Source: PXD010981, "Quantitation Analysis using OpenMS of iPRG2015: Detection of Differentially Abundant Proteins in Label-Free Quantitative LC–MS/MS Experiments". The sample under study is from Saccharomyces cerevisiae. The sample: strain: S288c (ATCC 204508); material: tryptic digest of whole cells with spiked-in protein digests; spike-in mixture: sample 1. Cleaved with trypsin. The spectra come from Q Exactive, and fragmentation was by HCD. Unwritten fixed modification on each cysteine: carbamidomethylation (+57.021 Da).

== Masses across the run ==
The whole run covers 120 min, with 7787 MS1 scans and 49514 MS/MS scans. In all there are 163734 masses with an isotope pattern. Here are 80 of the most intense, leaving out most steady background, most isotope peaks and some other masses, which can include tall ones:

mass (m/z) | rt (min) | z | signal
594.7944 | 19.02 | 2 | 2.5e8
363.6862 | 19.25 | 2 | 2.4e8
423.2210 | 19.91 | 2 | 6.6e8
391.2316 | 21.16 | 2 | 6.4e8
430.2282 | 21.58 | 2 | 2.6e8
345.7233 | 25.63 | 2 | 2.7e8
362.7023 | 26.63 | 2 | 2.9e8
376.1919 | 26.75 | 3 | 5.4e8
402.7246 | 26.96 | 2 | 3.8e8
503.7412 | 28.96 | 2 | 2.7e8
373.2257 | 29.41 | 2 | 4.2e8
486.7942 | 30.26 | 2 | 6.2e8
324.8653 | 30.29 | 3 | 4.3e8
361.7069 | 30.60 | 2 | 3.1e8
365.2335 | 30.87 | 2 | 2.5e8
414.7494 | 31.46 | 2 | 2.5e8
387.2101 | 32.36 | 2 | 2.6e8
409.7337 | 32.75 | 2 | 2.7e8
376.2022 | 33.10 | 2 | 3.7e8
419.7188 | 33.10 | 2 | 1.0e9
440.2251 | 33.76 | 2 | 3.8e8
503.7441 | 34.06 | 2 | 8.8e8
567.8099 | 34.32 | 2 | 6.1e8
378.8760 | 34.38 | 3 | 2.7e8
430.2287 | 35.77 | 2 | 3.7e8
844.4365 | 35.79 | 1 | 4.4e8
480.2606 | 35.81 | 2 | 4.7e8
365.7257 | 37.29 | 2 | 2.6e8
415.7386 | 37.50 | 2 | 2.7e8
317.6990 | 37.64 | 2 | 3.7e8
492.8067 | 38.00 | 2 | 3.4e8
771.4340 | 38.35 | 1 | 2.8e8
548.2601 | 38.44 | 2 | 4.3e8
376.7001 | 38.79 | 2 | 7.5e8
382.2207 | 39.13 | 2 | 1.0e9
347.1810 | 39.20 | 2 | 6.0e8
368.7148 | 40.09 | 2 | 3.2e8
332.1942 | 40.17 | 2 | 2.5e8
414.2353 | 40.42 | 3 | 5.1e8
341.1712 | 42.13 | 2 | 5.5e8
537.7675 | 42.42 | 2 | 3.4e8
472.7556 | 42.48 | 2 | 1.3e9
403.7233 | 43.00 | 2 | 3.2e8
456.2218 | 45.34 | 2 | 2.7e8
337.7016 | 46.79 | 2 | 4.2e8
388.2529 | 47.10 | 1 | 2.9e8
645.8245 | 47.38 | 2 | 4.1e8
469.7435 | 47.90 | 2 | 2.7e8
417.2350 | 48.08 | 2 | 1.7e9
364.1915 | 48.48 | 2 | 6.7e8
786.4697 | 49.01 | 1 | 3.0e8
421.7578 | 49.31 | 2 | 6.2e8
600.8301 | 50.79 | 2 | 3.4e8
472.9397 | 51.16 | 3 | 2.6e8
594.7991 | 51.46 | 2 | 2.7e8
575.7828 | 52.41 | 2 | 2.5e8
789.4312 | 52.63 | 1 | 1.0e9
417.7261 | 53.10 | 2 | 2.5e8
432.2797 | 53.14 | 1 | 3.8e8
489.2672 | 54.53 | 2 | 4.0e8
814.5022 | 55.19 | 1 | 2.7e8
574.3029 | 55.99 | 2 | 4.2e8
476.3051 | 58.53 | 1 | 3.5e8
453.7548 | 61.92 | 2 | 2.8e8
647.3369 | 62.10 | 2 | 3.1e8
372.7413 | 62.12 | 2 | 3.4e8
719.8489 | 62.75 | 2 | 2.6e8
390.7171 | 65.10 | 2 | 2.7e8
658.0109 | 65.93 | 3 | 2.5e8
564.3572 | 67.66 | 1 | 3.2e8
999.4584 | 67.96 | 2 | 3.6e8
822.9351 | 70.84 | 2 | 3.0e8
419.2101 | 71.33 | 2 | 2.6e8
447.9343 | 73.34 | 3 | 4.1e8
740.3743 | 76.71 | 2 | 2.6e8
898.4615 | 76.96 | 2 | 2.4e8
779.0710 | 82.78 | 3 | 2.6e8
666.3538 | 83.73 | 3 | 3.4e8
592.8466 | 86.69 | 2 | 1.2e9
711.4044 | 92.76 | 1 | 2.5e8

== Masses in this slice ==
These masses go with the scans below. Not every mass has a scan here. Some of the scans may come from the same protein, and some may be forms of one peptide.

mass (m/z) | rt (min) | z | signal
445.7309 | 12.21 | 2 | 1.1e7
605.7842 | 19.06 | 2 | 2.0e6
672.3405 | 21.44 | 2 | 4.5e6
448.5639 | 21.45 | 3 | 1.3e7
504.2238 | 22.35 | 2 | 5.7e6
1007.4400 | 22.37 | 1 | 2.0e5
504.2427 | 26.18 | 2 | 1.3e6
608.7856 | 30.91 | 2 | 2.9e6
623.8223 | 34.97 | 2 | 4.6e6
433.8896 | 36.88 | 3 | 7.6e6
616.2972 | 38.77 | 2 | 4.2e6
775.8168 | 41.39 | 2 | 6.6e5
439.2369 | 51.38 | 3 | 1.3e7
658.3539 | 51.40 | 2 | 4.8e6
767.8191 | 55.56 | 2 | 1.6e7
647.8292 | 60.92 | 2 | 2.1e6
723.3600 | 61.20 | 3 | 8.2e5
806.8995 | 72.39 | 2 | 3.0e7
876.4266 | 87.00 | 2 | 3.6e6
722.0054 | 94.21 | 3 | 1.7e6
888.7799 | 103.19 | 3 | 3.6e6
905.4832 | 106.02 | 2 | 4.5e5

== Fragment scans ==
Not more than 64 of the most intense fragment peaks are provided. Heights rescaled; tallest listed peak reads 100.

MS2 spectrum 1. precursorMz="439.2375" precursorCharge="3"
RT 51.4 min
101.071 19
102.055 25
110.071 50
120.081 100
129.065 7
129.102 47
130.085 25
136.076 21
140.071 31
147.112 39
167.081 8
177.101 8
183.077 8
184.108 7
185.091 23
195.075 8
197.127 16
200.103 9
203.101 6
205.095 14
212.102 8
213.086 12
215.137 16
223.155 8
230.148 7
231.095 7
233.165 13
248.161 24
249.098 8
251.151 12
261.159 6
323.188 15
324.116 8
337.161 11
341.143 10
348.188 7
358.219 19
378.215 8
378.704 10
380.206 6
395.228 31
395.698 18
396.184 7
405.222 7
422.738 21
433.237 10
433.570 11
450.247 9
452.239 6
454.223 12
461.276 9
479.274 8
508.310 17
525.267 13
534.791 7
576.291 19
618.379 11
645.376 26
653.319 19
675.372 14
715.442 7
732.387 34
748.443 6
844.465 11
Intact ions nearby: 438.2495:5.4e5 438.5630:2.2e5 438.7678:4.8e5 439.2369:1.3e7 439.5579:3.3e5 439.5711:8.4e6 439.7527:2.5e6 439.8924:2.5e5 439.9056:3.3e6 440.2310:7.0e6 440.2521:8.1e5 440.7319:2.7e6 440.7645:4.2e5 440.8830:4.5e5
Fragment matches: 147.112 y1, 248.161 y2, 395.228 y3, 508.310 y4, 645.376 y5, 323.188 y5(2+), 844.465 y7, 422.738 y7(2+), 479.274 y8(2+), 129.102 y1-18, 130.085 y1-17, 230.148 y2-18, 378.215 y6-18(2+), 378.704 y6-17(2+), 534.791 y9-18(2+), 212.102 b2-18, 213.086 b2-17, 341.143 b3-18, 454.223 b4-18, 525.267 b5-18, 653.319 b6-18, 395.698 b7-18(2+), 396.184 b7-17(2+), 452.239 b8-18(2+), 576.291 b10-18(2+), 101.071 a1, 433.237 p-18(3+), 433.570 p-17(3+), 200.103 int. AQ, 203.101 int. TE-28, 223.155 int. HI-28, 231.095 int. TE, 233.165 int. IF-28, 251.151 int. HI, 261.159 int. IF, 337.161 int. AQH, 450.247 int. IAQH, 102.055 imm(E), 110.071 imm(H), 120.081 imm(F)
Best hit: QTEIAQHIFTK
Match probability: 99%

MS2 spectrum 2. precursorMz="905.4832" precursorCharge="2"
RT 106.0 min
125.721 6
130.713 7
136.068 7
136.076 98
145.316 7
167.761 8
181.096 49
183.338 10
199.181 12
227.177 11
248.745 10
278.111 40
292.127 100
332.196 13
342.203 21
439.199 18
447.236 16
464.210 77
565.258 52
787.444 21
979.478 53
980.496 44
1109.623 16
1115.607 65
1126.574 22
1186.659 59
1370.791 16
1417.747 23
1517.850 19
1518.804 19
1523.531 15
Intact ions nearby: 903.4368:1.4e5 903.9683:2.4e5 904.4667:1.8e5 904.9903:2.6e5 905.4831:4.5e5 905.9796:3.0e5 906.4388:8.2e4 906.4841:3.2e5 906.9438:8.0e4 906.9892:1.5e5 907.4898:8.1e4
Fragment matches: 447.236 y3, 787.444 y6, 1115.607 y9, 1186.659 y10, 1370.791 y12, 1517.850 y13, 292.127 b2, 439.199 b3, 199.181 int. LL-28, 227.177 int. LL, 332.196 int. FAL, 136.076 imm(Y)
Best hit: YQFALASLQNLLYHK selected as M+1
Match probability: 90%

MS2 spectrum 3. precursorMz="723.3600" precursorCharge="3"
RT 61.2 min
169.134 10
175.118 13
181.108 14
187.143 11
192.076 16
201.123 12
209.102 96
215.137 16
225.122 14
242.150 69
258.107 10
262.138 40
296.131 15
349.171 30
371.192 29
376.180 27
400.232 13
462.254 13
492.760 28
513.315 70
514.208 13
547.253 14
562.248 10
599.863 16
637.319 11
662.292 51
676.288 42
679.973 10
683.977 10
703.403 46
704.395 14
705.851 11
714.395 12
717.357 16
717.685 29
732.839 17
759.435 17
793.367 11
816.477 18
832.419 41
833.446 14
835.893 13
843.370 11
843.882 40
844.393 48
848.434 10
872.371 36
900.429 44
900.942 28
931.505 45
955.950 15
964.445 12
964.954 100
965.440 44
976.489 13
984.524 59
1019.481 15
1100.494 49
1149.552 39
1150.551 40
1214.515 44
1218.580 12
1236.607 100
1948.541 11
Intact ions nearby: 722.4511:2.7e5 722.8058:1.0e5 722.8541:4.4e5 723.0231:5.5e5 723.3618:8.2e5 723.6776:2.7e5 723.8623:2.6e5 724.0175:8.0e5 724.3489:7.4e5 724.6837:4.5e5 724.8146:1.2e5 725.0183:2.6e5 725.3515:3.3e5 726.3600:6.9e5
Fragment matches: no ion series assigned
Best hit: none found

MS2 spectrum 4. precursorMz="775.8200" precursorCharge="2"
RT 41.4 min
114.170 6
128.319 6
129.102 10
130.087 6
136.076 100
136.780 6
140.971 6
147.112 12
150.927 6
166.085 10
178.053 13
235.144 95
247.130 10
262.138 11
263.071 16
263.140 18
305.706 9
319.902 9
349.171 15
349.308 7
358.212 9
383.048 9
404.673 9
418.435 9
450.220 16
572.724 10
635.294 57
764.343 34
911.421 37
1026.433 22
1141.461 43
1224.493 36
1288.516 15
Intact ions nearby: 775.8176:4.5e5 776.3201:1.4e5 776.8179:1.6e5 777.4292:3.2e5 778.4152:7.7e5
Fragment matches: 147.112 y1, 262.138 y2, 349.171 y3, 450.220 y4, 635.294 y6, 764.343 y7, 911.421 y8, 1026.433 y9, 1141.461 y10, 1288.516 y11, 263.140 b2, 129.102 y1-18, 130.087 y1-17, 1224.493 y11-64, 235.144 a2, 263.071 int. M(+15.99)D, 136.076 imm(Y)
Best hit: YVM(+15.99)DDFEGQTSDK
Match probability: 99%

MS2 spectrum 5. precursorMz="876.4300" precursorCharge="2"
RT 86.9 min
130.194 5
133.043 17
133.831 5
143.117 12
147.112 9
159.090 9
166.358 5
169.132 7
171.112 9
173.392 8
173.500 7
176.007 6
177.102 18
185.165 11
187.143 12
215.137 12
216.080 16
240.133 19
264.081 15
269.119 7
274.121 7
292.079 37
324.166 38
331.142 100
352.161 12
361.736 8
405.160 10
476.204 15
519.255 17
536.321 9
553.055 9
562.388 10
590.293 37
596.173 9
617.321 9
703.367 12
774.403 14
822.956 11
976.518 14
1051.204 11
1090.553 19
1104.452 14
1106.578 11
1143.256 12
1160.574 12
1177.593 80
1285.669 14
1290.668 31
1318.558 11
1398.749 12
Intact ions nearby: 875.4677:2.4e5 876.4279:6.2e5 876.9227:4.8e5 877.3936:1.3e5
Fragment matches: 147.112 y1, 519.255 y4, 590.293 y5, 703.367 y6, 774.403 y7, 976.518 y9, 1090.553 y10, 1177.593 y11, 1290.668 y12, 171.112 b2, 331.142 b3, 1160.574 y11-17, 143.117 a2, 264.081 int. CM-28, 292.079 int. CM, 405.160 int. CML, 133.043 imm(C(cam)), 159.090 imm(W)
Best hit: AVCMLSNTTAIADAWK
Match probability: 90%

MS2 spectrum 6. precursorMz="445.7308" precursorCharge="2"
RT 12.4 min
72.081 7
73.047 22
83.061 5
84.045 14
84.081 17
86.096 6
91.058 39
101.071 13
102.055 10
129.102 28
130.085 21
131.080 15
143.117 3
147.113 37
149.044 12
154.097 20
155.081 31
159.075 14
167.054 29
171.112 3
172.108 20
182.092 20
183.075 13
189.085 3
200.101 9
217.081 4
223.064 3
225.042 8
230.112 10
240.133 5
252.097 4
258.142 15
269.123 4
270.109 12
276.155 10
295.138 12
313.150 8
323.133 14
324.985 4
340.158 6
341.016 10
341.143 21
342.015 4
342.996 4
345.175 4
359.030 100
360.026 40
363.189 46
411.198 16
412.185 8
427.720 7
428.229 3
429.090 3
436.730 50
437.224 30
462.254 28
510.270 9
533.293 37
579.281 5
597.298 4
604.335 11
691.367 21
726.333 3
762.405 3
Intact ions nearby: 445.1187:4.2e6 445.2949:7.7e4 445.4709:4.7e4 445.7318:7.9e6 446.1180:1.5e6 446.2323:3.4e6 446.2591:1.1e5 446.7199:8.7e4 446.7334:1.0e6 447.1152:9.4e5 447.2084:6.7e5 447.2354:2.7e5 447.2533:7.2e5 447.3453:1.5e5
Fragment matches: 147.113 y1, 276.155 y2, 363.189 y3, 462.254 y4, 533.293 y5, 604.335 y6, 691.367 y7, 762.405 y8, 200.101 b2, 129.102 y1-18, 130.085 y1-17, 258.142 y2-18, 345.175 y3-18, 182.092 b2-18, 183.075 b2-17, 269.123 b3-18, 270.109 b3-17, 340.158 b4-18, 341.143 b4-17, 411.198 b5-18, 412.185 b5-17, 510.270 b6-18, 597.298 b7-18, 726.333 b8-18, 101.071 a1, 172.108 a2, 436.730 p-18(2+), 437.224 p-17(2+), 131.080 int. AS-28, 143.117 int. AV-28, 159.075 int. AS, 171.112 int. AV, 189.085 int. SE-28, 217.081 int. SE, 230.112 int. ASA, 72.081 imm(V), 84.045 imm(E-18), 84.081 imm(K-17), 102.055 imm(E)
Best hit: QASAAVSEK
Match probability: 99%

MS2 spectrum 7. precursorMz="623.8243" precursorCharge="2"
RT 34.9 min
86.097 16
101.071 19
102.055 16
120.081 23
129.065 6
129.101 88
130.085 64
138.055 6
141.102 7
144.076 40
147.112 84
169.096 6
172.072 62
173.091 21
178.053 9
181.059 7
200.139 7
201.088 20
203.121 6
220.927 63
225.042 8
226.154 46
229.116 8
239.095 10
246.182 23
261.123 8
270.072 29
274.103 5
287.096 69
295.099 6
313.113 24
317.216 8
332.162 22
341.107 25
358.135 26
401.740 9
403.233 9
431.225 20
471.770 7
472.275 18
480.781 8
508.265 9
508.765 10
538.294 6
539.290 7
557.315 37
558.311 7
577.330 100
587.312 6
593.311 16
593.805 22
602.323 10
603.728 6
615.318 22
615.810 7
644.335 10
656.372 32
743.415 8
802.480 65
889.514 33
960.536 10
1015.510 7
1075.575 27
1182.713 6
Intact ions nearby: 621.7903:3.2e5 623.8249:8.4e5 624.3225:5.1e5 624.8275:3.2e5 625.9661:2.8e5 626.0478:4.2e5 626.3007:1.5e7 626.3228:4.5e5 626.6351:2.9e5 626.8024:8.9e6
Fragment matches: 147.112 y1, 246.182 y2, 317.216 y3, 577.330 y5, 802.480 y7, 401.740 y7(2+), 889.514 y8, 960.536 y9, 480.781 y9(2+), 1075.575 y10, 538.294 y10(2+), 172.072 b1, 287.096 b2, 358.135 b3, 129.101 y1-18, 130.085 y1-17, 471.770 y9-18(2+), 270.072 b2-17, 341.107 b3-17, 144.076 a1, 615.318 p-17(2+), 226.154 int. PK, 261.123 int. PY, 274.103 int. DAS, 332.162 int. PYA, 431.225 int. PYAV, 656.372 int. PKPYAV, 101.071 imm(Q)
Best hit: (+43.01)-QDASPKPYAVK
Match probability: 85%

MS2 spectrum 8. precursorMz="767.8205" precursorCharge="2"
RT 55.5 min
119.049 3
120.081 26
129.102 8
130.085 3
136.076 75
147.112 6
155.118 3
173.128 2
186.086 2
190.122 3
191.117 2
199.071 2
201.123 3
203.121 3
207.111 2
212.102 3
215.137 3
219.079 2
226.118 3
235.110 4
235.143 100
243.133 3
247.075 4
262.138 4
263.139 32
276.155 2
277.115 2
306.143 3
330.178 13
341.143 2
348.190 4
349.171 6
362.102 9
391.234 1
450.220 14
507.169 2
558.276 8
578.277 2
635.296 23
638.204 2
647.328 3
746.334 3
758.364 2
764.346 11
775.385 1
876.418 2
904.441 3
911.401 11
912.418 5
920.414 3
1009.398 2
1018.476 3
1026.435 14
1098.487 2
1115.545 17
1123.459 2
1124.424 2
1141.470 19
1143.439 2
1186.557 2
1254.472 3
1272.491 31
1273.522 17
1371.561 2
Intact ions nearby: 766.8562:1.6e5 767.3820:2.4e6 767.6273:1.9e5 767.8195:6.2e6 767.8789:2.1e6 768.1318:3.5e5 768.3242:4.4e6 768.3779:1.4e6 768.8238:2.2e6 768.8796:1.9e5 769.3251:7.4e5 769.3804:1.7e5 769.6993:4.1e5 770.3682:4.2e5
Compared with scan 4, this peptide measures about 16.00 Da lighter. The peaks in common include that scan's y2, y3, y4, y6, y7, y8, y9 and y10. Moved by the same mass: scan 4's y11 to 1272.491.
Fragment matches: 147.112 y1, 262.138 y2, 349.171 y3, 450.220 y4, 578.277 y5, 635.296 y6, 764.346 y7, 911.401 y8, 1026.435 y9, 1141.470 y10, 1272.491 y11, 1371.561 y12, 263.139 b2, 1273.522 b11, 129.102 y1-18, 130.085 y1-17, 746.334 y7-18, 1009.398 y9-17, 1123.459 y10-18, 1124.424 y10-17, 1254.472 y11-18, 235.143 a2, 186.086 int. GQ, 219.079 int. MD-28, 247.075 int. MD, 277.115 int. FE, 362.102 int. MDD, 507.169 int. DDFE, 120.081 imm(F), 136.076 imm(Y)
Best hit: YVMDDFEGQTSDK
Match probability: 99%

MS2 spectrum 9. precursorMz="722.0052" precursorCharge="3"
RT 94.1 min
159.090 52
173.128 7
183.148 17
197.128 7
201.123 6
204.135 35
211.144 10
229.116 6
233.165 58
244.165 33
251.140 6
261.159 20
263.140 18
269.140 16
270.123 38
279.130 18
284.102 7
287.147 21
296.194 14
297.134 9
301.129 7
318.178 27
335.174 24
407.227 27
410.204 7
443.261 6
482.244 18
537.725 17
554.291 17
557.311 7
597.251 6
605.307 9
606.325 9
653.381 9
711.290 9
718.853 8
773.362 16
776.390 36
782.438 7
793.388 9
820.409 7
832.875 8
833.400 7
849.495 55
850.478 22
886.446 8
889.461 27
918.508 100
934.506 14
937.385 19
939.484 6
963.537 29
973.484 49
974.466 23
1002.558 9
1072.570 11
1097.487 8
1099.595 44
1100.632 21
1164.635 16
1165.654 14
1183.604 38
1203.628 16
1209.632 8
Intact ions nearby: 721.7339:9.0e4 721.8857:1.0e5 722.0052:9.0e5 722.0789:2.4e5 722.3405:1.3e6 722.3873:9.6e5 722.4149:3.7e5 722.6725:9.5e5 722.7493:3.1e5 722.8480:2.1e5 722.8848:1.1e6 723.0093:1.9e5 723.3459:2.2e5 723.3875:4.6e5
Fragment matches: 204.135 y2, 335.174 y3, 482.244 y4, 773.362 y6, 886.446 y7, 973.484 y8, 1072.570 y9, 1209.632 y10, 605.307 y10(2+), 297.134 b2-18, 597.251 b4-18, 711.290 b5-18, 937.385 b7-18, 537.725 b8-18(2+), 832.875 b13-18(2+), 287.147 a2, 159.090 imm(W)
Best hit: QWWNNPEHVSLYQFMGK
Match probability: 99%

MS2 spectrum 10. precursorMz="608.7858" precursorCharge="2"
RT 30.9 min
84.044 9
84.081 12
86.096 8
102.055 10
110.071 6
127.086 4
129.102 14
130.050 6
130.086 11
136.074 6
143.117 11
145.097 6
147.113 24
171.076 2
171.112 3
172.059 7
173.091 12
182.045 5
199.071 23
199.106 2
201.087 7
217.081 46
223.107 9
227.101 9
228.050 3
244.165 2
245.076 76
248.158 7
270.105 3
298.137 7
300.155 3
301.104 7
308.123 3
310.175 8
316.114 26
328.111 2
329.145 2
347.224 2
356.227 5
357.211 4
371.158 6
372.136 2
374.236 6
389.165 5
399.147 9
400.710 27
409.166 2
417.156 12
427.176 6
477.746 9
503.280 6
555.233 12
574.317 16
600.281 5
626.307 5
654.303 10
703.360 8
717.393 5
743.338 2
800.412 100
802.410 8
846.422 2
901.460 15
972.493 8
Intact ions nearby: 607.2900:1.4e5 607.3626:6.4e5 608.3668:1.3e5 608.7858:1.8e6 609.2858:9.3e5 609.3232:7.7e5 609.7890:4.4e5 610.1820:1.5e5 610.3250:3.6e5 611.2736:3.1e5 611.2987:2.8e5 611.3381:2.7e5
Fragment matches: 147.113 y1, 374.236 y3, 503.280 y4, 574.317 y5, 703.360 y6, 800.412 y7, 400.710 y7(2+), 901.460 y8, 972.493 y9, 245.076 b2, 316.114 b3, 417.156 b4, 129.102 y1-18, 130.086 y1-17, 356.227 y3-18, 357.211 y3-17, 477.746 y9-18(2+), 228.050 b2-17, 399.147 b4-18, 217.081 a2, 389.165 a4, 145.097 int. AT-28, 171.112 int. TP-28, 173.091 int. AT, 199.106 int. TP, 201.087 int. EA, 227.101 int. PE, 298.137 int. PEA, 329.145 int. AEQ, 654.303 int. PEAEQV, 84.044 imm(E-18), 84.081 imm(K-17), 102.055 imm(E)
Best hit: N(+0.98)EATPEAEQVK
Match probability: 98%

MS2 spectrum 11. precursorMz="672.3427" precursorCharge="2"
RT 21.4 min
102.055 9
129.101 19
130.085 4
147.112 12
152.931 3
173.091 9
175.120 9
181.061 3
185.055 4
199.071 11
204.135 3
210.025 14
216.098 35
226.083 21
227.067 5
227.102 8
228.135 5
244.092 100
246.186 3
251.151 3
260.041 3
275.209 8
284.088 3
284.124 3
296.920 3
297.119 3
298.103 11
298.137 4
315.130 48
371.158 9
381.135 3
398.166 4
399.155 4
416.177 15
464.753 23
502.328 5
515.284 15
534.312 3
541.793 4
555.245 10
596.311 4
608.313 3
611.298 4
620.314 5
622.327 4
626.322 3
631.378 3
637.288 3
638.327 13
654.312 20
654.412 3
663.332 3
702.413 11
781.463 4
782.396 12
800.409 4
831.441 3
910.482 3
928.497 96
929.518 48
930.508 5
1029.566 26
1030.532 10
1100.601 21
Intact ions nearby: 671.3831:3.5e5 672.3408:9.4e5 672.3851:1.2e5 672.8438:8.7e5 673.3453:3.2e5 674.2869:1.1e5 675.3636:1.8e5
Fragment matches: 147.112 y1, 275.209 y2, 502.328 y4, 631.378 y5, 702.413 y6, 831.441 y7, 928.497 y8, 464.753 y8(2+), 1029.566 y9, 515.284 y9(2+), 1100.601 y10, 244.092 b2, 315.130 b3, 416.177 b4, 129.101 y1-18, 130.085 y1-17, 910.482 y8-18, 541.793 y10-18(2+), 226.083 b2-18, 227.067 b2-17, 297.119 b3-18, 298.103 b3-17, 398.166 b4-18, 399.155 b4-17, 216.098 a2, 663.332 p-18(2+), 173.091 int. AT, 227.102 int. PE, 228.135 int. QV, 298.137 int. PEA, 654.312 int. PEAEQV, 102.055 imm(E)
Best hit: NEATPEAEQVKK
Match probability: 99%

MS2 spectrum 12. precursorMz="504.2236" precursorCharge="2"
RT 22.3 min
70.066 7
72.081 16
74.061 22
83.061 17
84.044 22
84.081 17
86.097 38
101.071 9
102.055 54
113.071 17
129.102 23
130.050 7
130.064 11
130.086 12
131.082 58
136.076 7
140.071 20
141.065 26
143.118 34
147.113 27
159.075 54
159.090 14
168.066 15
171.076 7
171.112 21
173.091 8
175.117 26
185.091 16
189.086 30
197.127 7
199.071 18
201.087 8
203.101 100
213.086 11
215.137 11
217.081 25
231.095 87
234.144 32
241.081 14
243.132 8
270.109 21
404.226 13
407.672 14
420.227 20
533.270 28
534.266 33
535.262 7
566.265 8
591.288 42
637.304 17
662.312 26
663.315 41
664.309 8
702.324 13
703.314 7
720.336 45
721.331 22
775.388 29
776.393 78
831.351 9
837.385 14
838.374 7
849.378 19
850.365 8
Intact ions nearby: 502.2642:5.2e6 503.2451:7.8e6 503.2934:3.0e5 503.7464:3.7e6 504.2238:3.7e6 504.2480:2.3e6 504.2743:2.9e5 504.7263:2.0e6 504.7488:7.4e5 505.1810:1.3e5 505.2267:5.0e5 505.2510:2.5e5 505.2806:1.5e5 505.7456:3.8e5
Fragment matches: 147.113 y1, 234.144 y2, 420.227 y3, 534.266 y4, 591.288 y5, 720.336 y6, 849.378 y7, 159.075 b2, 129.102 y1-18, 130.086 y1-17, 702.324 y6-18, 703.314 y6-17, 831.351 y7-18, 141.065 b2-18, 270.109 b3-18, 131.082 a2, 84.044 imm(E-18), 84.081 imm(K-17), 102.055 imm(E), 159.090 imm(W)
Best hit: ASEEGNWSK
Match probability: 99%

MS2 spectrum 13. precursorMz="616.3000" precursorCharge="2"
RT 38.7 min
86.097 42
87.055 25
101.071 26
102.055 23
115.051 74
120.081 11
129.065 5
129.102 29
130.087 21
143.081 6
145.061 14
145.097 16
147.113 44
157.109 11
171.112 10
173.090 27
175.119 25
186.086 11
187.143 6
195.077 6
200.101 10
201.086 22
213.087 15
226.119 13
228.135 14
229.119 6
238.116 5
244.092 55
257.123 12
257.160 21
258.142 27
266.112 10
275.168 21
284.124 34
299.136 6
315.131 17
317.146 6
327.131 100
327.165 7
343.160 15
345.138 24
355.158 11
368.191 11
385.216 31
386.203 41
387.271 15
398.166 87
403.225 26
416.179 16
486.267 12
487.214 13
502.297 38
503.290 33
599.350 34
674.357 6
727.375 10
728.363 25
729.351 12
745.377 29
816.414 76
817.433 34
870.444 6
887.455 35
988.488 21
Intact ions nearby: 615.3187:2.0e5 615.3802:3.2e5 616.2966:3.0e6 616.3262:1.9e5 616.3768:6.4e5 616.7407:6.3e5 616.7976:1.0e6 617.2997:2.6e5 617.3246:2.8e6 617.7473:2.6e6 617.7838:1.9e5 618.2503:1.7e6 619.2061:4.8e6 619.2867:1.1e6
Fragment matches: 147.113 y1, 275.168 y2, 403.225 y3, 502.297 y4, 745.377 y6, 816.414 y7, 887.455 y8, 988.488 y9, 115.051 b1, 244.092 b2, 345.138 b3, 416.179 b4, 487.214 b5, 129.102 y1-18, 130.087 y1-17, 257.160 y2-18, 258.142 y2-17, 385.216 y3-18, 386.203 y3-17, 727.375 y6-18, 728.363 y6-17, 870.444 y8-17, 327.131 b3-18, 398.166 b4-18, 87.055 a1, 317.146 a3, 143.081 int. AA, 145.097 int. TA-28, 173.090 int. TA, 200.101 int. AQ, 228.135 int. VQ, 257.123 int. QQ, 315.131 int. AQD, 343.160 int. QDV, 101.071 imm(Q), 102.055 imm(E)
Best hit: (+43.01)-AETAAQDVQQK
Match probability: 90%

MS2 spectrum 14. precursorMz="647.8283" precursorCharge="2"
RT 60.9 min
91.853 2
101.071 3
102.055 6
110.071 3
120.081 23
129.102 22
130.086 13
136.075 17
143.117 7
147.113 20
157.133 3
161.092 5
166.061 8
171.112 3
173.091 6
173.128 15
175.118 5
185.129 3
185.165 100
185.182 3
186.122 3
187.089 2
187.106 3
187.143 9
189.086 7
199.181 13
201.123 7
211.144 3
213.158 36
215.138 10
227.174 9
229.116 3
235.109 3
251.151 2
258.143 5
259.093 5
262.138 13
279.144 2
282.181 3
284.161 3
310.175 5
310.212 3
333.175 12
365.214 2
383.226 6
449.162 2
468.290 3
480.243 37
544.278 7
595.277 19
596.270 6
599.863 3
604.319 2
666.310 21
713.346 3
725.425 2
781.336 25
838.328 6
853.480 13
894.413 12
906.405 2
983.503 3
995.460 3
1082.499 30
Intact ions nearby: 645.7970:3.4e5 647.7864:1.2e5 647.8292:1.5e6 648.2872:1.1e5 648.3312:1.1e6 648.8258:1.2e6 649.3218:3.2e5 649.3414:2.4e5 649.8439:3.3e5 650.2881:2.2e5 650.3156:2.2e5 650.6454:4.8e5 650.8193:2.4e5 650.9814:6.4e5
Fragment matches: 147.113 y1, 262.138 y2, 333.175 y3, 480.243 y4, 595.277 y5, 666.310 y6, 781.336 y7, 894.413 y8, 995.460 y9, 1082.499 y10, 213.158 b2, 129.102 y1-18, 130.086 y1-17, 282.181 b3-18, 383.226 b4-18, 185.165 a2, 161.092 int. ST-28, 187.106 int. VS, 187.143 int. TI-28, 189.086 int. ST, 201.123 int. ID-28, 215.138 int. TI, 229.116 int. ID, 449.162 int. DAN(+0.98)F, 120.081 imm(F)
Best hit: LVSTIDAN(+0.98)FADK
Match probability: 99%

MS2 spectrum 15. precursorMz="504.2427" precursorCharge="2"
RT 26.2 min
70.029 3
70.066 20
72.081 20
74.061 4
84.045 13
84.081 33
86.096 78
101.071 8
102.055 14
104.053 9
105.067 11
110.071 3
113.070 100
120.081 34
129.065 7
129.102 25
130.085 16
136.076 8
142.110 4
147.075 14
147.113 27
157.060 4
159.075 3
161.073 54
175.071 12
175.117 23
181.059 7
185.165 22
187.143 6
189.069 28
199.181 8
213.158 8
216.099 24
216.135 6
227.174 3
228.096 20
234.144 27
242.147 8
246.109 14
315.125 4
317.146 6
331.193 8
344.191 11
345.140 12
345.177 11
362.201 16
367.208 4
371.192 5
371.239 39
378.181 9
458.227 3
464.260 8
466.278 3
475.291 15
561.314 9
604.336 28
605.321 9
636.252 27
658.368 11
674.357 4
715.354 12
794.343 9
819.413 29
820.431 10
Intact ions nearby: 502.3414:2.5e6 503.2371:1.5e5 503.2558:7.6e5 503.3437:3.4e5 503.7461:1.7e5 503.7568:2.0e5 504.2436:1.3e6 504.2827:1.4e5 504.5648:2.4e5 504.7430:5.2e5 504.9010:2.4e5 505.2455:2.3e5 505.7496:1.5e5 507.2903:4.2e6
Fragment matches: 147.113 y1, 234.144 y2, 362.201 y3, 475.291 y4, 604.336 y5, 819.413 y7, 189.069 b2, 129.102 y1-18, 130.085 y1-17, 216.135 y2-18, 344.191 y3-18, 345.177 y3-17, 715.354 y6-17, 161.073 a2, 345.140 int. SQE, 371.192 int. QEI, 458.227 int. SQEI, 84.045 imm(E-18), 84.081 imm(K-17), 86.096 imm(L/I), 101.071 imm(Q), 102.055 imm(E), 104.053 imm(M)
Best hit: GMSQEIQSK
Match probability: 99%

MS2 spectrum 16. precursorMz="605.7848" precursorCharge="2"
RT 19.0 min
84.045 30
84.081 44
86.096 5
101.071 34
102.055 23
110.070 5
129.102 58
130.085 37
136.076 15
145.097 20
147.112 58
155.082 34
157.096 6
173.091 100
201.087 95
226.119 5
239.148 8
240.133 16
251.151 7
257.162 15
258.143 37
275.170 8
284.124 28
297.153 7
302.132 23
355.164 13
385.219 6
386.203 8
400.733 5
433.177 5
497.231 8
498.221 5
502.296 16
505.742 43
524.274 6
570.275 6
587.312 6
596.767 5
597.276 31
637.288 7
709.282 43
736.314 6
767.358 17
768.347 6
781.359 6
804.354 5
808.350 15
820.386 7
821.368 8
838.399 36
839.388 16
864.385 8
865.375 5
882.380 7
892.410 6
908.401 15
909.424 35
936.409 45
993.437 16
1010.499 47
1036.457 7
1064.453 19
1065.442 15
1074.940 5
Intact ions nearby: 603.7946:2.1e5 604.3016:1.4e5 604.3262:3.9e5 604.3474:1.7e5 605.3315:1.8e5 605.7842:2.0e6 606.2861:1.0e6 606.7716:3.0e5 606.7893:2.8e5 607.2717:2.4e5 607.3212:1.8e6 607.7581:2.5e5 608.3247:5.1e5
Relative to scan 13, this peptide measures about 21.03 Da lighter. The peaks in common include that scan's y1, y2 and y4.
Fragment matches: 147.112 y1, 275.170 y2, 502.296 y4, 767.358 y6, 838.399 y7, 909.424 y8, 1010.499 y9, 505.742 y9(2+), 570.275 y10(2+), 201.087 b2, 302.132 b3, 709.282 b7, 808.350 b8, 936.409 b9, 1064.453 b10, 129.102 y1-18, 130.085 y1-17, 257.162 y2-18, 258.143 y2-17, 385.219 y3-18, 386.203 y3-17, 820.386 y7-18, 821.368 y7-17, 892.410 y8-17, 497.231 y9-17(2+), 284.124 b3-18, 355.164 b4-18, 173.091 a2, 908.401 a9, 1036.457 a10, 597.276 p-17(2+), 84.045 imm(E-18), 84.081 imm(K-17), 101.071 imm(Q), 102.055 imm(E)
Best hit: AETAAQDVQQK plus a sodium ion in place of a proton (+21.982 Da), site not determined
Match probability: 90%

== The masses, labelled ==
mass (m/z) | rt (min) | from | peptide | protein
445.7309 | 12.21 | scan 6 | QASAAVSEK | ZEO1
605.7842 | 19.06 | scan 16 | AETAAQDVQQK, carrying a sodium ion in place of a proton (+21.982 Da) at an undetermined site | ZEO1
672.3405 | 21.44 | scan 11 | NEATPEAEQVKK | ZEO1
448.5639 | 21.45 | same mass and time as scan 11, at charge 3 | NEATPEAEQVKK | ZEO1
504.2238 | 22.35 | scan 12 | ASEEGNWSK | MES1
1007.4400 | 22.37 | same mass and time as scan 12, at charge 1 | ASEEGNWSK | MES1
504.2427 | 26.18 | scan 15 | GMSQEIQSK | PET10
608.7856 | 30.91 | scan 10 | N(+0.98)EATPEAEQVK | ZEO1
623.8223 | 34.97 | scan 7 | (+43.01)-QDASPKPYAVK | RPL8A (or a close relative)
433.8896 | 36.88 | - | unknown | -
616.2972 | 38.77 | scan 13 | (+43.01)-AETAAQDVQQK | ZEO1
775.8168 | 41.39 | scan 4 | YVM(+15.99)DDFEGQTSDK | MES1
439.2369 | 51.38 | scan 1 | QTEIAQHIFTK | MES1
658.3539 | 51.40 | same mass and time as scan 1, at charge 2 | QTEIAQHIFTK | MES1
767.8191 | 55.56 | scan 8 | YVMDDFEGQTSDK | MES1
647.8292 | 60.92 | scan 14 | LVSTIDAN(+0.98)FADK | RPL8A (or a close relative)
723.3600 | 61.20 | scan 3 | unknown | -
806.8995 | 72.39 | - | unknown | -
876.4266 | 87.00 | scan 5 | AVCMLSNTTAIADAWK | TUB3
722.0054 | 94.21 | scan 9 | QWWNNPEHVSLYQFMGK | MES1
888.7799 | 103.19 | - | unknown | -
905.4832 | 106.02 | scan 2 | YQFALASLQNLLYHK selected as M+1 | MES1

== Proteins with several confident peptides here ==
- Scans 1, 2, 4, 8, 9 and 12: 5 peptides of Methionine--tRNA ligase, cytoplasmic (MES1, P00958). These scans cover residues 67-94, 294-304, 400-408 and 470-486 of its 751 residues.
- Scans 6, 10, 11, 13 and 16: 4 peptides of Protein ZEO1 (ZEO1, Q08245). These scans cover residues 8-18, 46-57 and 83-91 of its 113 residues.
- Scans 7 and 14: 2 peptides of Large ribosomal subunit protein eL8A (RPL8A, P17076). These scans cover residues 123-133 and 214-225 of its 256 residues. Each could also come from a close relative.